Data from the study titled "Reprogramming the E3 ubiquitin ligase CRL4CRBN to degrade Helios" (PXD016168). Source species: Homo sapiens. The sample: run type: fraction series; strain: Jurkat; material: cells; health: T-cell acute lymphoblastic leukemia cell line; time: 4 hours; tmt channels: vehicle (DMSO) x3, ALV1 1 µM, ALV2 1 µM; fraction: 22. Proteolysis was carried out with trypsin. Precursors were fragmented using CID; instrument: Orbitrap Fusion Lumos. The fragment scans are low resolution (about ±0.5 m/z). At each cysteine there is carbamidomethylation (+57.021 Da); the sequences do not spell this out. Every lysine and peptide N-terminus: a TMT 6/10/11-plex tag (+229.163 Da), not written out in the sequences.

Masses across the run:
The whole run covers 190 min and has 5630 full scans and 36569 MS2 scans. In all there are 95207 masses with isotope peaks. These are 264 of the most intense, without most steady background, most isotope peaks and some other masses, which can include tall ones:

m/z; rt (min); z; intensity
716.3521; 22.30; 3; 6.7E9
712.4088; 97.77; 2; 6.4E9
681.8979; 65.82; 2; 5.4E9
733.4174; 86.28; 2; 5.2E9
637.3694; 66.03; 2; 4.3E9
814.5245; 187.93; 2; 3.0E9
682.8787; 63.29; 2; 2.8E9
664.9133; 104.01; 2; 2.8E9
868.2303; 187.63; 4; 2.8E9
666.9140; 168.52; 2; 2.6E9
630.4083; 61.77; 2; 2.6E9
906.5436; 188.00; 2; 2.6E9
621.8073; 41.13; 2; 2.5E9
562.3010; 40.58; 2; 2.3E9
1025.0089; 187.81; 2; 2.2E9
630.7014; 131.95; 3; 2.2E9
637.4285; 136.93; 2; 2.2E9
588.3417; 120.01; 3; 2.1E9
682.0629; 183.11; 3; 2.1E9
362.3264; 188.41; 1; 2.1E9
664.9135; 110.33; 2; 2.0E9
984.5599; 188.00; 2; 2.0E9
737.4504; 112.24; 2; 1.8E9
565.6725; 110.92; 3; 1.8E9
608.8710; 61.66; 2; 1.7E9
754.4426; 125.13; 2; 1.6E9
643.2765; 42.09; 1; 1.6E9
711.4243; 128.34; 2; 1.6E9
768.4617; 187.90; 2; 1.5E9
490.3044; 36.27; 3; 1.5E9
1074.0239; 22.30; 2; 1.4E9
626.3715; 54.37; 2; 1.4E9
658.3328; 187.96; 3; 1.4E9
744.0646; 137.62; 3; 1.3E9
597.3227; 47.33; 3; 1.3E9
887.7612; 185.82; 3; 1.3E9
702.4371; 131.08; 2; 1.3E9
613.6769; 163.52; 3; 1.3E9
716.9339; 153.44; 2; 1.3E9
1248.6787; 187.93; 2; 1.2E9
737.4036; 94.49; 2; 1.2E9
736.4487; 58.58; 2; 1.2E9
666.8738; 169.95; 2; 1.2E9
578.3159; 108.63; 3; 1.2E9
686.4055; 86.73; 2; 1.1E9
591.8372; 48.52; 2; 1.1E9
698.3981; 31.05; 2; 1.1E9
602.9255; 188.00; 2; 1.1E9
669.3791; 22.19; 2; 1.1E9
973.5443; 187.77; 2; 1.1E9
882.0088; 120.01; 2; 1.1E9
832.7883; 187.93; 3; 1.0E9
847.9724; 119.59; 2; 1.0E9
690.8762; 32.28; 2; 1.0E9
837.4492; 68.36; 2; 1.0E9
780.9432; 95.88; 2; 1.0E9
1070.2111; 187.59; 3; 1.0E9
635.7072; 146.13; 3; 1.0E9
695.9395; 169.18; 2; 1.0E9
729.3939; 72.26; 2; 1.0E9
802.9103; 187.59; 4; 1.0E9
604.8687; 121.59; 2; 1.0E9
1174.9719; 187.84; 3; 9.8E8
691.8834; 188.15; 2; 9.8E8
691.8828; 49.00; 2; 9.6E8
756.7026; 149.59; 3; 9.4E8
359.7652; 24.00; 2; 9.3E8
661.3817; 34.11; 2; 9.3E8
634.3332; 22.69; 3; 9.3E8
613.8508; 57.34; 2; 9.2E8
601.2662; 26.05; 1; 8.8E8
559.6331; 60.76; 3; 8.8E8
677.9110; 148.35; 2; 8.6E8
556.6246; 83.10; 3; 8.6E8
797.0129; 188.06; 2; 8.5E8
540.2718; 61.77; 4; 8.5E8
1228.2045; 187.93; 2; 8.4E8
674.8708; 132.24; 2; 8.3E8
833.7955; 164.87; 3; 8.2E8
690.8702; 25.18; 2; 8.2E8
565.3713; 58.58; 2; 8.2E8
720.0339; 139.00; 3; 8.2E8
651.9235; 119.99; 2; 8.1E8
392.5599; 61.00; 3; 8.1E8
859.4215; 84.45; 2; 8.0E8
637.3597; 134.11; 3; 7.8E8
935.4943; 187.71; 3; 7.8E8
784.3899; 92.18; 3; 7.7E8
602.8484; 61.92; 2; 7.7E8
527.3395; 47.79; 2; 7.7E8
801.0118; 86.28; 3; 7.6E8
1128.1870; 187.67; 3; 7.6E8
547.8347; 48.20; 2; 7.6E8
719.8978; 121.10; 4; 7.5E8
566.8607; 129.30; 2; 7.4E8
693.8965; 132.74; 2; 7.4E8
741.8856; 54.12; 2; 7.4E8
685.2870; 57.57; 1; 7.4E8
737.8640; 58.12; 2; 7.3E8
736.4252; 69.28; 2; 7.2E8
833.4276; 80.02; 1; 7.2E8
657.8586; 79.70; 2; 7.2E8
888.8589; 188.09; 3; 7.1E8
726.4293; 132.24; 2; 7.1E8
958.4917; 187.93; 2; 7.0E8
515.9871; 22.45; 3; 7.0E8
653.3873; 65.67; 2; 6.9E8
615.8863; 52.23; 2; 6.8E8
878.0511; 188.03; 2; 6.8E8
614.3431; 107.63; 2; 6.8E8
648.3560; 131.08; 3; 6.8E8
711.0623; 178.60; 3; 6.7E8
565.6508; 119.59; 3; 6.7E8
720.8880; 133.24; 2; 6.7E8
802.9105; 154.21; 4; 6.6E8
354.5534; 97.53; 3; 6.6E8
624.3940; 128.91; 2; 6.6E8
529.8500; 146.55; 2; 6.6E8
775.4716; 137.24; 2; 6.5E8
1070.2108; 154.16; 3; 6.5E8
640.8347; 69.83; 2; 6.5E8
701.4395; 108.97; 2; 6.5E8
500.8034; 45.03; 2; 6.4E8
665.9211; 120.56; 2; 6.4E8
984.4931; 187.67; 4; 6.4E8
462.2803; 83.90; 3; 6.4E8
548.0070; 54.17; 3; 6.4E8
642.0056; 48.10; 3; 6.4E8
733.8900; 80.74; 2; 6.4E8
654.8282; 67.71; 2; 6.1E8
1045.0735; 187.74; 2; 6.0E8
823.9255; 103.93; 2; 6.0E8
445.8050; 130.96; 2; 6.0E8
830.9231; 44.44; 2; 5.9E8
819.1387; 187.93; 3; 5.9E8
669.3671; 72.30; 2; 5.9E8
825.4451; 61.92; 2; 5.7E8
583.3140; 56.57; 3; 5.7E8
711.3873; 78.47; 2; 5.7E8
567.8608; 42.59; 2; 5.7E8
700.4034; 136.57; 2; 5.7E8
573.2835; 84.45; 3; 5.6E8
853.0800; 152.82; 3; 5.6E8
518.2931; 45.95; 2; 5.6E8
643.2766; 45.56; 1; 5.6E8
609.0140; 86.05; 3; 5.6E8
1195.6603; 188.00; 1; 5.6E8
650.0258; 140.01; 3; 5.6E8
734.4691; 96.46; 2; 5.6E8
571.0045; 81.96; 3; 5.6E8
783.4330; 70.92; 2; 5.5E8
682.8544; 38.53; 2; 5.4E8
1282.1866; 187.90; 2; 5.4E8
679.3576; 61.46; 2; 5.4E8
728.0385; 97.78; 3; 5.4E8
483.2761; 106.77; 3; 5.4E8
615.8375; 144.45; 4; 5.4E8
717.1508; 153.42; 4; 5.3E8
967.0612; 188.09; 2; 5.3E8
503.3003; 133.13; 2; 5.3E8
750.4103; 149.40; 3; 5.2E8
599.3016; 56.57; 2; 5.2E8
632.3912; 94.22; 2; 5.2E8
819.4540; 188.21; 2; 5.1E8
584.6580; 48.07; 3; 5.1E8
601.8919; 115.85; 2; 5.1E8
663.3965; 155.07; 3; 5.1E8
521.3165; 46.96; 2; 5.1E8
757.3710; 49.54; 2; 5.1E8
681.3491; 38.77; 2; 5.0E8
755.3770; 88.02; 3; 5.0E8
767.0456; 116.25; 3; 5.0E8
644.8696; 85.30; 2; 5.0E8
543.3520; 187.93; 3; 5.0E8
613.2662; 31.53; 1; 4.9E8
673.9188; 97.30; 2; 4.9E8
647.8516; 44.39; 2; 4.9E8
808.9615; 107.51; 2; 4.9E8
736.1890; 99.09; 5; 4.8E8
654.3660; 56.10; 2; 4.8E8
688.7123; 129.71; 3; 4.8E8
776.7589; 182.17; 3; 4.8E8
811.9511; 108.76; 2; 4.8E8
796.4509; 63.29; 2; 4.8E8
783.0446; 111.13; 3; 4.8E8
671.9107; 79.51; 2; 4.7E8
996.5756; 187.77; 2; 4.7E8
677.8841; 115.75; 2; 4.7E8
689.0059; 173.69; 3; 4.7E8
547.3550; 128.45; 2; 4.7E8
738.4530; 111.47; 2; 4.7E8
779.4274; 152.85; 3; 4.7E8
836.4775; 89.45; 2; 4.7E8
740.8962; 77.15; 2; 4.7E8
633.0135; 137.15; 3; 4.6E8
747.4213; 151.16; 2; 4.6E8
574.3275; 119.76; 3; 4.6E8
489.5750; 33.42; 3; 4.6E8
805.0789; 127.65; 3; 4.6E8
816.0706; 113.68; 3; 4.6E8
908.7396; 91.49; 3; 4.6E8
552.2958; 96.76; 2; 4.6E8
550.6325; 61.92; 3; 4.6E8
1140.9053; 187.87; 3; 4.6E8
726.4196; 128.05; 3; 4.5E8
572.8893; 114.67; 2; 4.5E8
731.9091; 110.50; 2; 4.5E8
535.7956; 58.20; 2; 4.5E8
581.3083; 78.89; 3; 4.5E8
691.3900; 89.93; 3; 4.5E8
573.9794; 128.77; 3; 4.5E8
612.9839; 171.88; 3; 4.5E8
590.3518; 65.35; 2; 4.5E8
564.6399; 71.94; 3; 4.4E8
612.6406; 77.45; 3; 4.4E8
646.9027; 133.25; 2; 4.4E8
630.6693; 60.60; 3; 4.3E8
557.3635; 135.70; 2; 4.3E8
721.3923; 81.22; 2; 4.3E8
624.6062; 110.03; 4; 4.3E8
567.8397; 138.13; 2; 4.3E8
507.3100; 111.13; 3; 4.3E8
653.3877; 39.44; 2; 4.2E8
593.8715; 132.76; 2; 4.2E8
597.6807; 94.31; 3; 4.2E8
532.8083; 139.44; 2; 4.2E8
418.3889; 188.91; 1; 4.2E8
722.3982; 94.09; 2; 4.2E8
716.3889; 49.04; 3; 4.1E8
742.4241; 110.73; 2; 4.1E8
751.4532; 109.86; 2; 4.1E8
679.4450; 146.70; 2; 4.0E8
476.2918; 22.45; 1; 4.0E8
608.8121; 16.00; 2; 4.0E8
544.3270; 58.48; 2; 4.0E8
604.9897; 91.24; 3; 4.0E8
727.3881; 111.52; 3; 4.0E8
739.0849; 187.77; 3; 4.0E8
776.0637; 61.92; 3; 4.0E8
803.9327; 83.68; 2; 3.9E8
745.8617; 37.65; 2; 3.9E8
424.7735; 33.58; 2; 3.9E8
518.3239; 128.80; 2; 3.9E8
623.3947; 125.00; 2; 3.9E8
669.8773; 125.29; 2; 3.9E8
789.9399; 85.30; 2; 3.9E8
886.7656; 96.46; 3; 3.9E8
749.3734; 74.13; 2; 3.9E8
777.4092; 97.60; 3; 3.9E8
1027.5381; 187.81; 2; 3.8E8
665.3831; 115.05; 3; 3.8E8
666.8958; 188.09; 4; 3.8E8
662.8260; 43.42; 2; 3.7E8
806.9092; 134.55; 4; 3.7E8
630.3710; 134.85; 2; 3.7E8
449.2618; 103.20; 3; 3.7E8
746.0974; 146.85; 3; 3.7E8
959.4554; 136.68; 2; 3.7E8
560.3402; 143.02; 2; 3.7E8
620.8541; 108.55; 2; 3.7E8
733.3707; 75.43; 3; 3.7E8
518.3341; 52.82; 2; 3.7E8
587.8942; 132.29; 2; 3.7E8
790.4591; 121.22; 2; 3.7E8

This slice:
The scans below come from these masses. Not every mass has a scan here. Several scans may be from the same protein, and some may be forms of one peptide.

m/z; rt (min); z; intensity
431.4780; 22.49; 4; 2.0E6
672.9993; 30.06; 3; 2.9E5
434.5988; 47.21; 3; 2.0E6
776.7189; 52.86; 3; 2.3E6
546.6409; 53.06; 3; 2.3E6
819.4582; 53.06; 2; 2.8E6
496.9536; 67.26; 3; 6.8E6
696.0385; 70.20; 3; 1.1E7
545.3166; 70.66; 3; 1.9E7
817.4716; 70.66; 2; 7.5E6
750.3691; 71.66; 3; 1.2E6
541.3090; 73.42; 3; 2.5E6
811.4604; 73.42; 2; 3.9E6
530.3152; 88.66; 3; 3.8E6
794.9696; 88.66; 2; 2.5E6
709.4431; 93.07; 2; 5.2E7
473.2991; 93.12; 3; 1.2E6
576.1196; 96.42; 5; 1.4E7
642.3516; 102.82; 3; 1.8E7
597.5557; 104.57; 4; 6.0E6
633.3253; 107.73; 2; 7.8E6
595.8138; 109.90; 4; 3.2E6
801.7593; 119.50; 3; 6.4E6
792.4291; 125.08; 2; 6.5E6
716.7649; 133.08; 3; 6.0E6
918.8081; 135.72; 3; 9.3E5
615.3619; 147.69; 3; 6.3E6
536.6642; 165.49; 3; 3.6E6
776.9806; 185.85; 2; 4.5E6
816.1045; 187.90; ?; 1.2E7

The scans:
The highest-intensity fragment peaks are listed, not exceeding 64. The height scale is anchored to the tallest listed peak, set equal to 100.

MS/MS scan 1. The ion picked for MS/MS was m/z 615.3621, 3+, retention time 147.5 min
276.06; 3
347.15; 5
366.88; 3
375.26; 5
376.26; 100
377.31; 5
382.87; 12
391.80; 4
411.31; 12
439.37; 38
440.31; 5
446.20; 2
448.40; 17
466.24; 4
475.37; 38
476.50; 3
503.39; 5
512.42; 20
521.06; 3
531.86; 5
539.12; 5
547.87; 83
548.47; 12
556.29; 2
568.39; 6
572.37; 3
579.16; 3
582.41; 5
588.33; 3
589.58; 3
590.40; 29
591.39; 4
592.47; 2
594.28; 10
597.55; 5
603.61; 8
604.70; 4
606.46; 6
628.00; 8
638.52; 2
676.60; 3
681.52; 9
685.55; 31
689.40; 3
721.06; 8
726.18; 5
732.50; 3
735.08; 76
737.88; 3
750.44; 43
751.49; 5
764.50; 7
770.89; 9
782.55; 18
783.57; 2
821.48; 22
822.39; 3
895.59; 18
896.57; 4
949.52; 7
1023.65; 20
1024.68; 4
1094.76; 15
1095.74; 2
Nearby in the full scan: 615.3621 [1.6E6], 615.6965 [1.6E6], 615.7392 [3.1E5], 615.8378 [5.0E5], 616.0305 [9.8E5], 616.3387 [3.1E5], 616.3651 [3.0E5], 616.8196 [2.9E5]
Best candidate: PLQLTLQACDVK (firm, 99%)
From: Zinc finger ZZ-type and EF-hand domain-containing protein 1 (ZZEF1, O43149)
Explained peaks:
376.26	y1
377.31	y1 isotope
411.31	y5^2
439.37	b6-H2O^2
448.40	b6^2
475.37	y2
476.50	y2 isotope
503.39	b7-H2O^2
512.42	b7^2
531.86	y7^2
547.87	b8^2
568.39	b3
572.37	y3-H2O
582.41	y8^2
590.40	y3
591.39	y3 isotope
628.00	b9^2
681.52	b4
685.55	b10^2
732.50	y4-H2O
735.08	b11^2
750.44	y4
751.49	y4 isotope
764.50	b5-H2O
782.55	b5
783.57	b5 isotope
821.48	y5
822.39	y5 isotope
895.59	b6
896.57	b6 isotope
949.52	y6
1023.65	b7
1024.68	b7 isotope
1094.76	b8
1095.74	b8 isotope

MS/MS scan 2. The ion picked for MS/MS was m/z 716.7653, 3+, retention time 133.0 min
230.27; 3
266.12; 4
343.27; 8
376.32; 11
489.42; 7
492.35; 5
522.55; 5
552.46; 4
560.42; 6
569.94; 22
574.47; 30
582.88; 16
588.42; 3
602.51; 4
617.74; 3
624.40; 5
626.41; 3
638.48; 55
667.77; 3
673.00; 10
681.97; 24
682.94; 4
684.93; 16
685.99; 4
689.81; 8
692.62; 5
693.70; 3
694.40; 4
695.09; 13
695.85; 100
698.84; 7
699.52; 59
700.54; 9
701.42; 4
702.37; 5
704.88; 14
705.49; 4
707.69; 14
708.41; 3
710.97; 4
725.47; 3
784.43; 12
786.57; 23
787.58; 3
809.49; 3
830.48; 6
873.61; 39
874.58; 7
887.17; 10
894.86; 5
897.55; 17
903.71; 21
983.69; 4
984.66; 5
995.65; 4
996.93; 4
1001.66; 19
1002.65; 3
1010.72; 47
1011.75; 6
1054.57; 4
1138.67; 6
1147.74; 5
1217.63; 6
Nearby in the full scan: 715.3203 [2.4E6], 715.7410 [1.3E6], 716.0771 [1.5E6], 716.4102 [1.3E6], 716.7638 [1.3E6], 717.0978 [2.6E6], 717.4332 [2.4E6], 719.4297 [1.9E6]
Best candidate: IPNTELIHQSSPLLK (firm, 99%)
From: DIS3-like exonuclease 1 (DIS3L, Q8TF46)
Explained peaks:
343.27	b1
376.32	y1
489.42	y2
569.94	y8^2
574.47	b8^2
602.51	y3
626.41	y9^2
638.48	b9^2
673.00	b10-H2O^2
681.97	b10^2
699.52	y4
700.54	y4 isotope
725.47	b11^2
784.43	b5
786.57	y5
787.58	y5 isotope
830.48	b13^2
873.61	y6
874.58	y6 isotope
887.17	b14^2
897.55	b6
903.71	y14^2
983.69	y7-H2O
984.66	y7-NH3
1001.66	y7
1002.65	y7 isotope
1010.72	b7
1011.75	b7 isotope
1138.67	y8
1147.74	b8

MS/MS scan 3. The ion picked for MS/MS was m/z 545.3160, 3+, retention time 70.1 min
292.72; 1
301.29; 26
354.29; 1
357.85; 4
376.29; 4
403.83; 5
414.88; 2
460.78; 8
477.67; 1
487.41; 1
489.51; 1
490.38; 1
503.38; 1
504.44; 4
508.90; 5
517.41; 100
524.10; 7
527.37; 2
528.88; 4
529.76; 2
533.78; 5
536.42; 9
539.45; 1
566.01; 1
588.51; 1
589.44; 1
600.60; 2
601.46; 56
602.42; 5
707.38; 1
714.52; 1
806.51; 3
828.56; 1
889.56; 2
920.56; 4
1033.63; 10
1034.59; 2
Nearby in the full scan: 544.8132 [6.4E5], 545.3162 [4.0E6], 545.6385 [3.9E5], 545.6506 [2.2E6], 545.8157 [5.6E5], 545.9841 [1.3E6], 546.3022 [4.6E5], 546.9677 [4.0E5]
Best candidate: SSM[Oxidation]VGVNLPQK (firm, 99%)
From: Phosphoglycerate kinase 1 (PGK1, P00558)
Explained peaks:
301.29	y3^2
357.85	y4^2
403.83	b6^2
460.78	b7^2
504.44	y2
517.41	b8^2
601.46	y3
602.42	y3 isotope
707.38	b5
806.51	b6
828.56	y5
920.56	b7
1033.63	b8
1034.59	b8 isotope

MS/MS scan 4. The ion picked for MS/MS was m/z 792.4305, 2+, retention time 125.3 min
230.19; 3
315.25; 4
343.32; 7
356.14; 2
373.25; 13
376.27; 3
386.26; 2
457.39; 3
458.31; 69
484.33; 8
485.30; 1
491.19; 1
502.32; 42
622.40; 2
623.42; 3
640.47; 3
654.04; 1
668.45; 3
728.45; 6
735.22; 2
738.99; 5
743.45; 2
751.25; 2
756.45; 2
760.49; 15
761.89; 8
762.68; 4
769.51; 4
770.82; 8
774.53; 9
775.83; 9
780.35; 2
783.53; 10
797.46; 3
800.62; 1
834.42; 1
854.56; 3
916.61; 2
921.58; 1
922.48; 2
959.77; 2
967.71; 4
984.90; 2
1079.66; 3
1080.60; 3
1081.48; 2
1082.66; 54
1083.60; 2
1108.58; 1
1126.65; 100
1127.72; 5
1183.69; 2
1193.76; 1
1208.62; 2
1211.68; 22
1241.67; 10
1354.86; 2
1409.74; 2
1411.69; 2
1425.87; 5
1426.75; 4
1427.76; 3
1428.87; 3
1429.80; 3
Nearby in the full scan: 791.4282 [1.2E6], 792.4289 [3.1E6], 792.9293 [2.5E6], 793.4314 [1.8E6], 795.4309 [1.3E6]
Best candidate: LDPLEGLDEPTR (firm, 99%)
From: Zinc finger ZZ-type and EF-hand domain-containing protein 1 (ZZEF1, O43149)
Explained peaks:
315.25	a1
343.32	b1
373.25	y3
458.31	b2
484.33	y4-H2O
502.32	y4
640.47	a4
668.45	b4
783.53	p-H2O^2
797.46	b5
854.56	b6
967.71	b7
1082.66	b8
1083.60	b8 isotope
1108.58	y10-H2O
1126.65	y10
1127.72	y10 isotope
1211.68	b9
1241.67	y11
1409.74	b11

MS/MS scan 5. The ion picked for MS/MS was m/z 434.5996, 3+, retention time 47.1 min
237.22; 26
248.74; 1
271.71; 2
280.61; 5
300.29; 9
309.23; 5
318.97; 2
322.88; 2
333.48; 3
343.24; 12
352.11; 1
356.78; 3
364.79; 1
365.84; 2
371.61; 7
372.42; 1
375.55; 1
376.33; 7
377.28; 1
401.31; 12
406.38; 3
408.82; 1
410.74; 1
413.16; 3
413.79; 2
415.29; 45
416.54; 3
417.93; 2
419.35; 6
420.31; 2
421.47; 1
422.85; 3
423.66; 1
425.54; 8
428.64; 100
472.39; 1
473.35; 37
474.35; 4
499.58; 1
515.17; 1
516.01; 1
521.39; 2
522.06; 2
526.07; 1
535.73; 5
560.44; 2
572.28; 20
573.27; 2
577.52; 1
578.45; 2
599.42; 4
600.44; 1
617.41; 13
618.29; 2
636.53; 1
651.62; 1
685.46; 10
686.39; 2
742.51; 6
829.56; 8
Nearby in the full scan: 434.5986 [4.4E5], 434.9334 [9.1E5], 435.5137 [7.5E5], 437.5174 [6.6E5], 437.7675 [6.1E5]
Best candidate: ENVLGSPK (firm, 99%)
From: CMP-sialic acid transporter (SLC35A1, P78382)
Explained peaks:
237.22	y2^2 or b2^2
300.29	y4-H2O^2
309.23	y4^2
343.24	b4^2
356.78	y5-H2O^2
376.33	y1
377.28	y1 isotope
415.29	y6^2 or b6^2
428.64	p-H2O^3
473.35	y2
474.35	y2 isotope
560.44	y3
572.28	b3
573.27	b3 isotope
599.42	y4-H2O
600.44	y4-H2O isotope
617.41	y4
618.29	y4 isotope
685.46	b4
686.39	b4 isotope
742.51	b5

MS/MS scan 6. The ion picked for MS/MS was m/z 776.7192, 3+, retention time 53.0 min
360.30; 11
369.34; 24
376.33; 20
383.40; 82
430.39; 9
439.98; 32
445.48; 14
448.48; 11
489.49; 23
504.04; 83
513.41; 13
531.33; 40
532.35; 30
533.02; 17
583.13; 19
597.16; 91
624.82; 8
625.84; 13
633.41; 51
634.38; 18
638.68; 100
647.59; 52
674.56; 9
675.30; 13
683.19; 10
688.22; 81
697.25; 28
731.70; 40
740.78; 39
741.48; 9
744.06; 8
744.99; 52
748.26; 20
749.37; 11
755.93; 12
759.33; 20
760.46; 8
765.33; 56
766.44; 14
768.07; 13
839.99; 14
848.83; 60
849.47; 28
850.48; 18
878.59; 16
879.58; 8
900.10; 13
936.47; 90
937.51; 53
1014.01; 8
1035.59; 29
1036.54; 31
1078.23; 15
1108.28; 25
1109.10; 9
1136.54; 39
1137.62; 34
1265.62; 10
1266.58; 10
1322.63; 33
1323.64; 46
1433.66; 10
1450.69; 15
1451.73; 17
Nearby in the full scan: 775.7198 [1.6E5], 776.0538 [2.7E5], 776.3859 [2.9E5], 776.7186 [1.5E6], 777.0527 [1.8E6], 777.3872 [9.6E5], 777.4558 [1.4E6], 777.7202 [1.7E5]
Best candidate: EATPHLQGETVSTDSWGQR (firm, 99%)
From: Zinc finger protein 646 (ZNF646, O15015)
Explained peaks:
360.30	y3
383.40	b5^2
430.39	b2
439.98	b6^2
504.04	b7^2
513.41	b3-H2O
531.33	b3
597.16	b9^2
633.41	y5 or y11^2
647.59	b10^2
697.25	b11^2
740.78	b12^2
748.26	y6
749.37	y6 isotope
765.33	b5
766.44	b5 isotope
848.83	b14^2
849.47	y7
850.48	y7 isotope
878.59	b6
879.58	b6 isotope
936.47	y8
937.51	y8 isotope
1035.59	y9 or a8
1136.54	y10
1137.62	y10 isotope
1265.62	y11
1322.63	y12
1433.66	y13-NH3
1450.69	y13

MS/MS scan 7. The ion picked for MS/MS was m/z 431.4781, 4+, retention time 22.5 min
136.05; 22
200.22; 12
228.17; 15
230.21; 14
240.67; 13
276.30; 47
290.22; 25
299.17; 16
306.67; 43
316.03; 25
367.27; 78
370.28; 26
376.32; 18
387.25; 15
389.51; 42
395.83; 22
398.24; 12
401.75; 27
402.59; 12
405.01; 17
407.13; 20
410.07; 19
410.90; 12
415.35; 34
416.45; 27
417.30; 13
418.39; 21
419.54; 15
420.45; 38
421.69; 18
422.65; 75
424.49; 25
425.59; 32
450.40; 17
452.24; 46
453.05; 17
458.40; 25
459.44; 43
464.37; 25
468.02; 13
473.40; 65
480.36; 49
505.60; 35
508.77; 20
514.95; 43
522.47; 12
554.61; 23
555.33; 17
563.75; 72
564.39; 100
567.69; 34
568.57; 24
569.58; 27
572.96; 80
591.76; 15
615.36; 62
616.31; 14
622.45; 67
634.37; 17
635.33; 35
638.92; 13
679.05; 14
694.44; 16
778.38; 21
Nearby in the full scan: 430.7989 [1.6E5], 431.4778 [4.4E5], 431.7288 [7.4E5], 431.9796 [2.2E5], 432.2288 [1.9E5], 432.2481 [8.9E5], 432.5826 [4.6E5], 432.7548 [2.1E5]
Best candidate: HLVQTHYYNYR (firm, 99%)
From: Ribonuclease P protein subunit p40 (RPP40, O75818)
Explained peaks:
136.05	Y immonium
240.67	b2^2
290.22	b3^2
367.27	b1
405.01	b5^2
415.35	y9^3
452.24	y3
453.05	y3 isotope
458.40	y6^2
473.40	b6^2
480.36	b2
508.77	y7^2
572.96	y8^2
615.36	y4
616.31	y4 isotope
622.45	y9^2
679.05	y10^2
778.38	y5

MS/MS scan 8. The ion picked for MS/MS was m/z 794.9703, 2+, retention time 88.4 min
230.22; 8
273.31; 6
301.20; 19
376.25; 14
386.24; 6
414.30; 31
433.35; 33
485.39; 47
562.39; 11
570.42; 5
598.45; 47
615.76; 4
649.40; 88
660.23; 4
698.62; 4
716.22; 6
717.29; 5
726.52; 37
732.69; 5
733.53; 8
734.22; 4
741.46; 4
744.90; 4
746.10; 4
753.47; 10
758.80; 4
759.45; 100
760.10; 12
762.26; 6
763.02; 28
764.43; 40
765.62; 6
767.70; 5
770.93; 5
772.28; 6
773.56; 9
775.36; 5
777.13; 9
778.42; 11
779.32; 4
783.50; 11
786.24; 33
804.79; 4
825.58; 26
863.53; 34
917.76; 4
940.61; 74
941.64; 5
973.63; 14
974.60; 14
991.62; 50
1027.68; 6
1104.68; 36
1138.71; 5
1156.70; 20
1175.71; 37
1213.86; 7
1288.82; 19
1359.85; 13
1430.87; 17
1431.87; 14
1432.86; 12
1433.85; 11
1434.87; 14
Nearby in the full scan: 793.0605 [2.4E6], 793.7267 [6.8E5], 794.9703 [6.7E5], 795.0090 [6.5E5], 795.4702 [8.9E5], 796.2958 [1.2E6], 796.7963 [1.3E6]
Best candidate: ALAIQVDSEGK (firm, 99%)
From: SNW domain-containing protein 1 (SNW1, Q13573)
Explained peaks:
273.31	a1
301.20	b1
376.25	y1
386.24	a2
414.30	b2
433.35	y2
485.39	b3
562.39	y3
570.42	a4
598.45	b4
649.40	y4
698.62	a5
726.52	b5
764.43	y5
765.62	y5 isotope
786.24	p-H2O^2
825.58	b6
863.53	y6
940.61	b7
941.64	b7 isotope
973.63	y7-H2O
991.62	y7
1027.68	b8
1104.68	y8
1138.71	b9-H2O
1156.70	b9
1175.71	y9
1213.86	b10
1288.82	y10

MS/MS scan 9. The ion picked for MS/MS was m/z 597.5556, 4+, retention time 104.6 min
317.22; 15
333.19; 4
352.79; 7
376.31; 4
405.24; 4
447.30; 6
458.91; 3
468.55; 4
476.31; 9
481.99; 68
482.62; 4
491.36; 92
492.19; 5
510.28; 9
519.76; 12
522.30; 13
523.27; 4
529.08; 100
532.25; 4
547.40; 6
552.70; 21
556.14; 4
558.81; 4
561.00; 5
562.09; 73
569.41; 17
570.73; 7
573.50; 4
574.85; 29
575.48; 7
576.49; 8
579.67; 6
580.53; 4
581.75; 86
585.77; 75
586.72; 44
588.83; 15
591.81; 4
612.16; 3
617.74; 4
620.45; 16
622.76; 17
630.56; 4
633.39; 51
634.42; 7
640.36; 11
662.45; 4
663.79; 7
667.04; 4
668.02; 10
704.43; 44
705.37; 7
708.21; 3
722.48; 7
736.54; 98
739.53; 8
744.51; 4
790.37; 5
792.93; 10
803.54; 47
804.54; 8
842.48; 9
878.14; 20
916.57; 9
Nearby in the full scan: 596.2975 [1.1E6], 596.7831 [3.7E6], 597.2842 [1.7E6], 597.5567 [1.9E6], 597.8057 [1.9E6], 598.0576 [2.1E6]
Best candidate: YEPERDEWHLVAPM[Oxidation]LTR (firm, 99%)
From: Kelch-like ECH-associated protein 1 (KEAP1, Q14145)
Explained peaks:
317.22	y5^2
458.91	y8^2
491.36	b9^3
510.28	b6^2
522.30	b2
523.27	b2 isotope
529.08	b10^3
562.09	b11^3
574.85	b7^2
585.77	b12^3
620.45	y10^2
622.76	y15^3
633.39	y5
634.42	y5 isotope
668.02	b8^2
704.43	y6
705.37	y6 isotope
736.54	b9^2
792.93	b10^2
803.54	y7
804.54	y7 isotope
842.48	b11^2
878.14	b12^2
916.57	y8

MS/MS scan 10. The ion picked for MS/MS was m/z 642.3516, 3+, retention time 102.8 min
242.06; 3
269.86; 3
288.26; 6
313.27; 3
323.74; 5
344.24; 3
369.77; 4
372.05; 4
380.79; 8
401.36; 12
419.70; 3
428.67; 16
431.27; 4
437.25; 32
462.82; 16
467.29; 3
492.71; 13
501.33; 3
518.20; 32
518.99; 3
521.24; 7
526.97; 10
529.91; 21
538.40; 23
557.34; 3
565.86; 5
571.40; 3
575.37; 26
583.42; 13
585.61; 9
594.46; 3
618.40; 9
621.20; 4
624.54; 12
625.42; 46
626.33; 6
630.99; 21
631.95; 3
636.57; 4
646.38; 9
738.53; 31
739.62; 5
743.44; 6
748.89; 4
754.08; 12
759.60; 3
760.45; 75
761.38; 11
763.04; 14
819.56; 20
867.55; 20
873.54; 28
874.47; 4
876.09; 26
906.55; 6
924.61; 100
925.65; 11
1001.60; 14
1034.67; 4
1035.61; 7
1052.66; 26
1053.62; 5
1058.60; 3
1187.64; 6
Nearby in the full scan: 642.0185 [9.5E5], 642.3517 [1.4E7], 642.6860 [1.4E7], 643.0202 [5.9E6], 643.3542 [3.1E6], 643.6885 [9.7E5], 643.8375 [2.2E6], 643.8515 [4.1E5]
Best candidate: NSSGANLQGELSHIIR (firm, 99%)
From: Zinc finger ZZ-type and EF-hand domain-containing protein 1 (ZZEF1, O43149)
Explained peaks:
269.86	y4^2
288.26	y2
313.27	y5^2
344.24	b1
369.77	y6^2
401.36	y3
431.27	b2
437.25	b7^2
462.82	y8^2
518.20	b3
526.97	y9^2
529.91	b9^2
538.40	y4
557.34	b4-H2O
575.37	b4
583.42	y10^2
585.61	b10-H2O^2
594.46	b10^2
618.40	a5
625.42	y5
626.33	y5 isotope
646.38	b5
738.53	y6
739.62	y6 isotope
743.44	b6-NH3
754.08	b13-H2O^2
760.45	b6
761.38	b6 isotope
763.04	b13^2
819.56	b14^2
867.55	y7
873.54	b7
874.47	b7 isotope
876.09	b15^2
906.55	y8-H2O
924.61	y8
925.65	y8 isotope
1001.60	b8
1034.67	y9-H2O
1035.61	y9-NH3
1052.66	y9
1053.62	y9 isotope
1058.60	b9
1187.64	b10

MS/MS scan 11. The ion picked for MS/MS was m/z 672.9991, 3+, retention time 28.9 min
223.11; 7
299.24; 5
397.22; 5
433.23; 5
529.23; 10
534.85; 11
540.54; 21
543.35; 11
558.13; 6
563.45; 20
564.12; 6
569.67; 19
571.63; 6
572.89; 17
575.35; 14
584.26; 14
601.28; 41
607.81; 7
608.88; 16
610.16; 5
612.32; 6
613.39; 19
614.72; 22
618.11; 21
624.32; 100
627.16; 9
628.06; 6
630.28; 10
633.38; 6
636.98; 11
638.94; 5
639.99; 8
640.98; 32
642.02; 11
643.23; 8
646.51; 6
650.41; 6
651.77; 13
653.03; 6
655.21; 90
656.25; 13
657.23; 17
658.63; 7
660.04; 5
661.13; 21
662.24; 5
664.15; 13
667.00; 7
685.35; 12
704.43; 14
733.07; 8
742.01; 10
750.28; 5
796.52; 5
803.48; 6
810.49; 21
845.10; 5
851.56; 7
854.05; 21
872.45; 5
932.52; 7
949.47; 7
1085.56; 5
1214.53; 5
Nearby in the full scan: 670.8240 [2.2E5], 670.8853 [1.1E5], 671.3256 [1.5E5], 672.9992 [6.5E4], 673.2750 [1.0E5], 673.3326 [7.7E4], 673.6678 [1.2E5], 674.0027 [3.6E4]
Best candidate: TSSAQVEGGVHSLHSYE (firm, 99%)
From: Inosine-5'-monophosphate dehydrogenase 2 (IMPDH2, P12268)
Explained peaks:
543.35	y10^2
569.67	b15^3
607.81	y11^2
624.32	b16^3
630.28	y5-H2O
657.23	y12^2
685.35	b12^2
704.43	b5
733.07	b13-H2O^2
742.01	b13^2
803.48	b6
810.49	b14^2
845.10	b15-H2O^2
854.05	b15^2
872.45	y7
932.52	b7
1085.56	y10
1214.53	y11

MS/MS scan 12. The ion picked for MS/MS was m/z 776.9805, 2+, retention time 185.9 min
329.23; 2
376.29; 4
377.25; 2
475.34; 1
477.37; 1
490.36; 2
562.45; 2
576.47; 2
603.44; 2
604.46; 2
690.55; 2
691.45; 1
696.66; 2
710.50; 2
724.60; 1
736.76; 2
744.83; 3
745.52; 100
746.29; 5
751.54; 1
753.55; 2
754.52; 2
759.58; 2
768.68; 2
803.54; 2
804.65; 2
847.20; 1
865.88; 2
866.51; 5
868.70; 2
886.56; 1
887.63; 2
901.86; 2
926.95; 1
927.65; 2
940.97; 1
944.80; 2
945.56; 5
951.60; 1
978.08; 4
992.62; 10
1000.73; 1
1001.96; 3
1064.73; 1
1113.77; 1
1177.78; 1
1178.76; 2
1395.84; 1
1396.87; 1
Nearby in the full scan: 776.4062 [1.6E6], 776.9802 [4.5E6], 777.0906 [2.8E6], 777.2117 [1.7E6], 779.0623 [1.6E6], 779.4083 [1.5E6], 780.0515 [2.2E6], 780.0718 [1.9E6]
Best candidate: FLLM[Oxidation]LQSVK (good, 90%)
From: N-alpha-acetyltransferase 15, NatA auxiliary subunit (NAA15, Q9BXJ9) (or a close relative)
Explained peaks:
376.29	y1
377.25	b1
490.36	b2
562.45	y3

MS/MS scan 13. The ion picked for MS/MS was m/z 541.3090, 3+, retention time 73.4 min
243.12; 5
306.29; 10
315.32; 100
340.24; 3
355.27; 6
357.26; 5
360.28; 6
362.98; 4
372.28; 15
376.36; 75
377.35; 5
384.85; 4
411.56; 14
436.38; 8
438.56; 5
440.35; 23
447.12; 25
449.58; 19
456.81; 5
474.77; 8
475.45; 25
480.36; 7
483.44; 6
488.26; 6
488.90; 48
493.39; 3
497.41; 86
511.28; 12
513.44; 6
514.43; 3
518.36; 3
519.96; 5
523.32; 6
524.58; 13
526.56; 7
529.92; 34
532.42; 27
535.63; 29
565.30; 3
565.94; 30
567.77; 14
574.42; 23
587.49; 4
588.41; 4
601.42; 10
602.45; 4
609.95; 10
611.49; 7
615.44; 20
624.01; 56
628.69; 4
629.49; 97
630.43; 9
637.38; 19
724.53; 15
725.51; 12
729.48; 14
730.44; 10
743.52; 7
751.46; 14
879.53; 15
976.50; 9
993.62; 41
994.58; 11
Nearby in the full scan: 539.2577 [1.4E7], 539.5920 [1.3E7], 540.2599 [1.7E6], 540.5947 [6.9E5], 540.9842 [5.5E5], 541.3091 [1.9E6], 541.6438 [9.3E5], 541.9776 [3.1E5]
Best candidate: YMINQNPGVK (firm, 99%)
From: Nuclear pore complex protein Nup214 (NUP214, P35658)
Explained peaks:
315.32	y4^2
372.28	y5^2
376.36	y1
377.35	y1 isotope
436.38	y6^2
440.35	b5^2
475.45	y2
493.39	y7^2
497.41	b6^2
532.42	y3
535.63	p-H2O^3
565.30	b8-H2O^2
574.42	b8^2
611.49	y4-H2O
615.44	y9^2
624.01	b9^2
629.49	y4
630.43	y4 isotope
637.38	b3
743.52	y5
751.46	b4
879.53	b5
976.50	b6-NH3
993.62	b6
994.58	b6 isotope

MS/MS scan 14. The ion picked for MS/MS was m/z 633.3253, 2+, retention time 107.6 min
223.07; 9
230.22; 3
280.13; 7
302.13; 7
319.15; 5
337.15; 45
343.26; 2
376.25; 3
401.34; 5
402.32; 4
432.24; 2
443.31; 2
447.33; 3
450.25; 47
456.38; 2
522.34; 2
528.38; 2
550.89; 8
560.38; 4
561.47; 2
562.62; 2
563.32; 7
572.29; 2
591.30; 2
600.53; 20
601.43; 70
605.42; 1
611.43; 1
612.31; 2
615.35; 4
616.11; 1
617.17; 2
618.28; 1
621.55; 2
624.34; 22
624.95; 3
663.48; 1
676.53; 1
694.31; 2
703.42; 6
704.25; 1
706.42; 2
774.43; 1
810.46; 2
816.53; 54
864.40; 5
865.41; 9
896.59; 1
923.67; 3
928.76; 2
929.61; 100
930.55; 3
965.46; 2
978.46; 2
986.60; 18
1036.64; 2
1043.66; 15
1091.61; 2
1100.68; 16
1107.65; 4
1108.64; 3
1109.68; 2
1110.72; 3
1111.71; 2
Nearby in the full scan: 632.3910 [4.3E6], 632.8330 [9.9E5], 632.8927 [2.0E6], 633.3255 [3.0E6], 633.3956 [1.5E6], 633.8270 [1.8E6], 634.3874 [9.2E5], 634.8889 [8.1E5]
Best candidate: VNEMIIGGGM[Oxidation] (firm, 99%)
From: Phosphoglycerate kinase 1 (PGK1, P00558) (or a close relative)
Explained peaks:
223.07	y2
280.13	y3
319.15	y4-H2O
337.15	y4
450.25	y5
563.32	y6
572.29	b3
624.34	p-H2O^2
694.31	y7
703.42	b4
704.25	b4 isotope
816.53	b5
929.61	b6
930.55	b6 isotope
986.60	b7
1043.66	b8
1100.68	b9

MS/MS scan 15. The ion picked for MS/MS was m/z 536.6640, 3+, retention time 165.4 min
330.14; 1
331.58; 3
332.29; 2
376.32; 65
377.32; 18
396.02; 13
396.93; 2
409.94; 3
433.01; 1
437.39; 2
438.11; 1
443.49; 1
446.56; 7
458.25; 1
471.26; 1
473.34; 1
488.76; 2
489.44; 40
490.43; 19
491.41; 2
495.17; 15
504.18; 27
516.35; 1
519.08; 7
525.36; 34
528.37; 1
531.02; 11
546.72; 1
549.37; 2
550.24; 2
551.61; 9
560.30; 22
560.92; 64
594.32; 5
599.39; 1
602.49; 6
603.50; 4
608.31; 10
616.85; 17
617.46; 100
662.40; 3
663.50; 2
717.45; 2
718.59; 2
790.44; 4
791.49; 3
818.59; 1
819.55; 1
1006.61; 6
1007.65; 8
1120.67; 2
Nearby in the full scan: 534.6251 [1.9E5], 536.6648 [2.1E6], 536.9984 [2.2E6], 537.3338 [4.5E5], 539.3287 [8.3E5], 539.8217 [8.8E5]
Best candidate: ATFLQTDLLK (firm, 99%)
From: Zinc finger ZZ-type and EF-hand domain-containing protein 1 (ZZEF1, O43149)
Explained peaks:
376.32	y1
377.32	y1 isotope
396.02	b5^2
409.94	y5^2
437.39	b6-H2O^2
446.56	b6^2
489.44	y2
504.18	b7^2
551.61	b8-H2O^2
560.30	b8^2
602.49	y3
608.31	b9-H2O^2 or b9-NH3^2
616.85	b9^2
662.40	b4
717.45	y4
790.44	b5
818.59	y5
1006.61	b7

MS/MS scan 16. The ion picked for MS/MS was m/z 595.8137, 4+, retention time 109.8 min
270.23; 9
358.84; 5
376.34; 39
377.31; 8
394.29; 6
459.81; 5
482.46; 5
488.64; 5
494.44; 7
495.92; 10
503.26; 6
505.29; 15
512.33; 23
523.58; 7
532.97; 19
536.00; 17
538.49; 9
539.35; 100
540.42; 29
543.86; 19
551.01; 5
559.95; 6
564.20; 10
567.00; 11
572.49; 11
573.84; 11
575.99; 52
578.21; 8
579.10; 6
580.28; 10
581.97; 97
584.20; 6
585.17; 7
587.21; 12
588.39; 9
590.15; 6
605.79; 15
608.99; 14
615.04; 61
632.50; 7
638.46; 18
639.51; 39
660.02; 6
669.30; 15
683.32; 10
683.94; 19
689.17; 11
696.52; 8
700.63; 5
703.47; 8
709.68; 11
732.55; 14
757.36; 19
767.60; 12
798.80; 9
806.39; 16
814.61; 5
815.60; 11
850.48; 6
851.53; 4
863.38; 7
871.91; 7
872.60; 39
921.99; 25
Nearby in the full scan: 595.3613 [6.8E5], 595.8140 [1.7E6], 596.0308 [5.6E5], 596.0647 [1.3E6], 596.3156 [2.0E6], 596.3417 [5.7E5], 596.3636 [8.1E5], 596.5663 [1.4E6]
Best candidate: ATADDFIHQHFTEVYK (firm, 99%)
From: Kelch-like protein 7 (KLHL7, Q8IXQ5)
Explained peaks:
270.23	y2^2
376.34	y1
377.31	y1 isotope
539.35	y2
540.42	y2 isotope
551.01	b8^2
581.97	b13^3
615.04	b9^2
638.46	y3
669.30	b15^3
683.32	b10^2
703.47	b5
709.68	y9^2
767.60	y4
850.48	b6
871.91	b13^2

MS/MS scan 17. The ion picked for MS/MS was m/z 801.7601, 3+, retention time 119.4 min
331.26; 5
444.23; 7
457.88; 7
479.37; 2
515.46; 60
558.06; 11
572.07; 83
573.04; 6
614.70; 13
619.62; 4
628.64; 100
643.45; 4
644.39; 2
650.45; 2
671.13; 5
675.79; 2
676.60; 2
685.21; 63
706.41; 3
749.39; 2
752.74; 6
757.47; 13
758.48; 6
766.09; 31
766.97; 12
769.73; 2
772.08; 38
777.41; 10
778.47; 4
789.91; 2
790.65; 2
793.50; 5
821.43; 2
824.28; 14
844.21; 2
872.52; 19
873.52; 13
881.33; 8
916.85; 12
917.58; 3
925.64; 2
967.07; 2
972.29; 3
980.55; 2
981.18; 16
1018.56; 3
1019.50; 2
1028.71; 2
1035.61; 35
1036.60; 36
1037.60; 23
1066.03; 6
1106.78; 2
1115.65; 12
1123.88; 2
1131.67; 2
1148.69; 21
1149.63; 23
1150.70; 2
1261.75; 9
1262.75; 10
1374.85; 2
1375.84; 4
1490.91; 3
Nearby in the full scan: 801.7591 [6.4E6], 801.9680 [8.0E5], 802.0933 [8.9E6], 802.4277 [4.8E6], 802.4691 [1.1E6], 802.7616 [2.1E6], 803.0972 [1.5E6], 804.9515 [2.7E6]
Best candidate: AGYQGAHDLLLYDNAQIGVR (firm, 99%)
From: E3 ubiquitin-protein ligase MIB2 (MIB2, Q96AX9)
Explained peaks:
331.26	y3
444.23	y4
457.88	b7^2
515.46	b8^2
572.07	b9^2
628.64	b10^2 or y17^3
643.45	y6
644.39	y6 isotope
685.21	b11^2
706.41	b5
757.47	y7
758.48	y7 isotope
777.41	b6
778.47	b6 isotope
824.28	b13^2
872.52	y8
873.52	y8 isotope
881.33	b14^2
916.85	b15^2
980.55	b16^2
1018.56	y9-NH3
1019.50	y9-NH3 isotope
1035.61	y9
1036.60	b17^2
1148.69	y10
1261.75	y11
1374.85	y12

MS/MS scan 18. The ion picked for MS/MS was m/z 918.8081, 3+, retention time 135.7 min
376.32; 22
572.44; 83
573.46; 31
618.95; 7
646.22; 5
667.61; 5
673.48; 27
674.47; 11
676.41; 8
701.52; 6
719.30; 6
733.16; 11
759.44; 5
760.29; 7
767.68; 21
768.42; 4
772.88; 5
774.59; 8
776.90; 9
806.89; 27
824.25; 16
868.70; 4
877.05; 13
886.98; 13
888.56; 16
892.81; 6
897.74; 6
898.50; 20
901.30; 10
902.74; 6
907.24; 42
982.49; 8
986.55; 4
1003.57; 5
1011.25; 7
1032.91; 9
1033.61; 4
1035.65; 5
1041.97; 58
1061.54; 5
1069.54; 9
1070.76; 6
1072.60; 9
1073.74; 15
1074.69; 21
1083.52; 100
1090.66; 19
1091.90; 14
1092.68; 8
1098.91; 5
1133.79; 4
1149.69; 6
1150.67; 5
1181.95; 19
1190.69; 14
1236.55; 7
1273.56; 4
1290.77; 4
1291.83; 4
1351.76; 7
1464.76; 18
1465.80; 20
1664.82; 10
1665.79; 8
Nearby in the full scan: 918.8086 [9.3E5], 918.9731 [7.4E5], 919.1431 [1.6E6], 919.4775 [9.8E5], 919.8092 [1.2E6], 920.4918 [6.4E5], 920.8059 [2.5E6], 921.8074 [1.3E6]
Best candidate: EVATEEFNSDISLSDNTTPVK (firm, 99%)
From: Telomere-associated protein RIF1 (RIF1, Q5UIP0)
Explained peaks:
376.32	y1
572.44	y3
573.46	y3 isotope
673.48	y4
674.47	y4 isotope
676.41	b10^2
733.16	b11^2
759.44	b5
767.68	b12-H2O^2
774.59	y5
888.56	y6
986.55	y7-NH3
1003.57	y7
1035.65	b7
1041.97	b17^2
1072.60	y8-H2O
1090.66	y8
1149.69	b8
1150.67	b8 isotope
1236.55	b9
1290.77	y10
1291.83	y10 isotope
1351.76	b10
1464.76	b11
1465.80	b11 isotope
1664.82	b13
1665.79	b13 isotope

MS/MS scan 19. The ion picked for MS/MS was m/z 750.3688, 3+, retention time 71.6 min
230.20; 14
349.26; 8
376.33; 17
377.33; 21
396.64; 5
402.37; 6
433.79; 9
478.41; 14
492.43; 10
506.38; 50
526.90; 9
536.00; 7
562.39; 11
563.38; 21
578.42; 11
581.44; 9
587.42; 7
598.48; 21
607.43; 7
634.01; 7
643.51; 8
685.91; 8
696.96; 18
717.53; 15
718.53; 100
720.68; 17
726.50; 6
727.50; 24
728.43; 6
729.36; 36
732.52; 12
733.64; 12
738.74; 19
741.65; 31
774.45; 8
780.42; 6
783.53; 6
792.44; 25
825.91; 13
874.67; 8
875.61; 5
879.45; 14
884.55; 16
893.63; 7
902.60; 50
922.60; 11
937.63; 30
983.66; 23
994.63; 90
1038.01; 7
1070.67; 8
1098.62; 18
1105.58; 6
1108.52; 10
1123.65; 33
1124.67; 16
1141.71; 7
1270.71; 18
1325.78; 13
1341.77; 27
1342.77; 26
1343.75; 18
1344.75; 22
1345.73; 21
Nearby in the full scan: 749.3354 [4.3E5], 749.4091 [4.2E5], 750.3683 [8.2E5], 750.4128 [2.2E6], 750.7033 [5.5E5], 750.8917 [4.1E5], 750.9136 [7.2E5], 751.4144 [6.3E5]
Best candidate: ELDPSLVSANDSPSGM[Oxidation]QTR (firm, 99%)
From: Telomere-associated protein RIF1 (RIF1, Q5UIP0)
Explained peaks:
396.64	y7^2
536.00	b8^2
562.39	b9-H2O^2
581.44	y11-H2O^2
587.42	b3
634.01	y12^2
685.91	b11^2
720.68	b12-H2O^2
729.36	b12^2
774.45	y7-H2O or y15-H2O^2
783.53	y15^2
792.44	y7
879.45	y8
884.55	b6
983.66	b7
994.63	y9
1038.01	b18^2
1070.67	b8
1108.52	y10
1123.65	b9-H2O
1124.67	b9-H2O isotope
1141.71	b9

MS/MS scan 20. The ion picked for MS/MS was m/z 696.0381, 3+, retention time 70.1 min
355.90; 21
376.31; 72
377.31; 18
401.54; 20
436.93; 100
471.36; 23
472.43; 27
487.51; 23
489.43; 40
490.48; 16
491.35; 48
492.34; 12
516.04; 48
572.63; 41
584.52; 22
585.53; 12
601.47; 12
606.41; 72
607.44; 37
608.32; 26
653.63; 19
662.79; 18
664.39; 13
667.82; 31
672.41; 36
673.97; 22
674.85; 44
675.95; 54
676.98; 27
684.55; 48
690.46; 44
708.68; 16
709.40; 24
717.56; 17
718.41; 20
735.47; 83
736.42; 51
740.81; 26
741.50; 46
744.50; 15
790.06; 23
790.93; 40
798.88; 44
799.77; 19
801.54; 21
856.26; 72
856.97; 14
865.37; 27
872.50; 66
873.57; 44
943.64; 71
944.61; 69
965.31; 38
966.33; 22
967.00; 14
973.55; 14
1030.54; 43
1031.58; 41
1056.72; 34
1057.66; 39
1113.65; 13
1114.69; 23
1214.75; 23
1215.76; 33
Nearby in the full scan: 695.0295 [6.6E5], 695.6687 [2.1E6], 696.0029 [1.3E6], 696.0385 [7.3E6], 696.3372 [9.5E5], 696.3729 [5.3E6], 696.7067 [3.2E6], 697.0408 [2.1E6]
Best candidate: QLLCGAAIGTHEDDK (firm, 99%)
From: Inosine-5'-monophosphate dehydrogenase 2 (IMPDH2, P12268)
Explained peaks:
376.31	y1
377.31	y1 isotope
436.93	y5^2 or b6^2
471.36	b2
472.43	b7^2
487.51	y6^2
491.35	y2
492.34	y2 isotope
516.04	y7^2
572.63	y8^2
584.52	b3
606.41	y3
607.44	y3 isotope
690.46	p-H2O^3
718.41	y4-NH3
735.47	y4
736.42	y4 isotope
740.81	b12^2
744.50	b4
798.88	b13^2
801.54	b5
856.26	b14^2
865.37	y14^2
872.50	y5 or b6
943.64	b7
973.55	y6
1030.54	y7
1056.72	b8
1113.65	b9
1214.75	b10 or y9

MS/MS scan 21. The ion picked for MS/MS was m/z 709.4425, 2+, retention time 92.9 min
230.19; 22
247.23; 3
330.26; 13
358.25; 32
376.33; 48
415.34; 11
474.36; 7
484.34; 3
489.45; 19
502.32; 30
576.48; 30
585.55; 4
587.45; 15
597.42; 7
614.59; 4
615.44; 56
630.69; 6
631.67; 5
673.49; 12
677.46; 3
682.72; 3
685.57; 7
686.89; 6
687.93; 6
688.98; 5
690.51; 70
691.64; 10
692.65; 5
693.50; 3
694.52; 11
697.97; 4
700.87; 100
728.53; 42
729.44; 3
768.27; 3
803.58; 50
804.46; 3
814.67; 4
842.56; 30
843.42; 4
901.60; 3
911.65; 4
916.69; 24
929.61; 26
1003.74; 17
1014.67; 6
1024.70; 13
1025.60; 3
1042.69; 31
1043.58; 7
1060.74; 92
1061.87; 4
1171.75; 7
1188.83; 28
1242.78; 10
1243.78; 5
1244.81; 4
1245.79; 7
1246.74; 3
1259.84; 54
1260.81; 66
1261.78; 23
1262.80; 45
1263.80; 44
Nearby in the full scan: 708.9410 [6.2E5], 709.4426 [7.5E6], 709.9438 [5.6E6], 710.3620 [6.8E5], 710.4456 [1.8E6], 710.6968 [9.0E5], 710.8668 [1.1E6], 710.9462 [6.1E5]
Best candidate: QGSLINSLK (firm, 99%)
From: Nuclear pore complex protein Nup214 (NUP214, P35658)
Explained peaks:
330.26	a1
358.25	b1
376.33	y1
415.34	b2
474.36	a3
484.34	b3-H2O
489.45	y2
502.32	b3
576.48	y3
587.45	a4
597.42	b4-H2O
615.44	b4
673.49	y4-NH3
690.51	y4
691.64	y4 isotope
700.87	p-H2O^2
728.53	b5
729.44	b5 isotope
803.58	y5
804.46	y5 isotope
814.67	a6
842.56	b6
843.42	b6 isotope
901.60	a7
911.65	b7-H2O
916.69	y6
929.61	b7
1003.74	y7
1014.67	a8
1024.70	b8-H2O
1042.69	b8
1043.58	b8 isotope
1060.74	y8
1061.87	y8 isotope

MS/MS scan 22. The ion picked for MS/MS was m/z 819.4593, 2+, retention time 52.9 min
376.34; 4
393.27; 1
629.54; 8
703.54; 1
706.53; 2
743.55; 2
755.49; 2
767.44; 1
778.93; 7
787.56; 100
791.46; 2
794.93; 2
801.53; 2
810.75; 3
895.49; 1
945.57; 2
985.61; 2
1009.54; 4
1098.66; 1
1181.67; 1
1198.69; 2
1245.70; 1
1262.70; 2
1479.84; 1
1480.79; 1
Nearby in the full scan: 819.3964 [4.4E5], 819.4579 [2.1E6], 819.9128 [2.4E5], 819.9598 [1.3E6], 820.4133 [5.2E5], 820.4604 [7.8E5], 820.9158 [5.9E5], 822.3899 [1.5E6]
Against scan 13, the neutral mass is about 16.00 Da heavier. Recurring here: that scan's y1 and y4. Shifted by that mass: scan 13's b4 to 767.44, b5 to 895.49, b6 to 1009.54.
Best candidate: YM[Oxidation]INQNPGVK (good, 90%)
From: Nuclear pore complex protein Nup214 (NUP214, P35658)
Explained peaks:
376.34	y1
393.27	b1
629.54	y4
767.44	b4
810.75	p-H2O^2
895.49	b5
1009.54	b6
1262.70	b9

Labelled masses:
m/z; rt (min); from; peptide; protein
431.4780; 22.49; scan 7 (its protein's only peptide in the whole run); HLVQTHYYNYR; RPP40 (rests on one peptide)
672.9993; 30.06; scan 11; TSSAQVEGGVHSLHSYE; IMPDH2
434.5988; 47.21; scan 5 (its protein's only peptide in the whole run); ENVLGSPK; SLC35A1 (rests on one peptide)
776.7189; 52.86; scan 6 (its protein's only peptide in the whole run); EATPHLQGETVSTDSWGQR; ZNF646 (rests on one peptide)
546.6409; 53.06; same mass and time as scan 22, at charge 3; YM[Oxidation]INQNPGVK; NUP214
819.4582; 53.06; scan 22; YM[Oxidation]INQNPGVK; NUP214
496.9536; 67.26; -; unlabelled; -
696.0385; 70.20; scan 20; QLLCGAAIGTHEDDK; IMPDH2
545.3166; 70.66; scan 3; SSM[Oxidation]VGVNLPQK; PGK1
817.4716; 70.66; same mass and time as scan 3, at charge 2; SSM[Oxidation]VGVNLPQK; PGK1
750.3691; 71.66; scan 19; ELDPSLVSANDSPSGM[Oxidation]QTR; RIF1
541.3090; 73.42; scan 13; YMINQNPGVK; NUP214
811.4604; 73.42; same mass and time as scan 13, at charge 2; YMINQNPGVK; NUP214
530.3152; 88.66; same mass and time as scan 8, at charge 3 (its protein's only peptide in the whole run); ALAIQVDSEGK; SNW1 (rests on one peptide)
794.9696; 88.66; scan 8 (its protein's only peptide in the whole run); ALAIQVDSEGK; SNW1 (rests on one peptide)
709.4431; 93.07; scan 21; QGSLINSLK; NUP214
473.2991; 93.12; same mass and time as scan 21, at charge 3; QGSLINSLK; NUP214
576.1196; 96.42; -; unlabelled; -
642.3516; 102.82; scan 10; NSSGANLQGELSHIIR; ZZEF1
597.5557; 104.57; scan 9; YEPERDEWHLVAPM[Oxidation]LTR; KEAP1
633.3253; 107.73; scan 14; VNEMIIGGGM[Oxidation]; PGK1 (or a close relative)
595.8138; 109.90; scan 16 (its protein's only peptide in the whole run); ATADDFIHQHFTEVYK; KLHL7 (rests on one peptide)
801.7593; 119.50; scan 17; AGYQGAHDLLLYDNAQIGVR; MIB2
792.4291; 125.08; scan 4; LDPLEGLDEPTR; ZZEF1
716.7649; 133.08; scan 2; IPNTELIHQSSPLLK; DIS3L
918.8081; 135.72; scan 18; EVATEEFNSDISLSDNTTPVK; RIF1
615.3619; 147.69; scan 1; PLQLTLQACDVK; ZZEF1
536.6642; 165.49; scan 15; ATFLQTDLLK; ZZEF1
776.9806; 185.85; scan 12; FLLM[Oxidation]LQSVK; NAA15 (or a close relative)
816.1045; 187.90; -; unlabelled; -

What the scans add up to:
- Scans 1, 4, 10 and 15: 4 peptides of Zinc finger ZZ-type and EF-hand domain-containing protein 1 (ZZEF1, O43149). These scans cover residues 142-157, 527-538, 2373-2382 and 2453-2464 of its 2961 residues.
- Scans 3 and 14: 2 peptides of Phosphoglycerate kinase 1 (PGK1, P00558). These scans cover residues 174-184 and 231-240 of its 417 residues. 1 of the peptides could also come from a close relative.
- Scans 11 and 20: 2 peptides of Inosine-5'-monophosphate dehydrogenase 2 (IMPDH2, P12268). These scans cover residues 243-257 and 494-510 of its 514 residues.
- Scans 13, 21 and 22: 2 peptides of Nuclear pore complex protein Nup214 (NUP214, P35658). These scans cover residues 402-411 and 1165-1173 of its 2090 residues.
- Scans 18 and 19: 2 peptides of Telomere-associated protein RIF1 (RIF1, Q5UIP0). These scans cover residues 1963-1983 and 2150-2168 of its 2472 residues.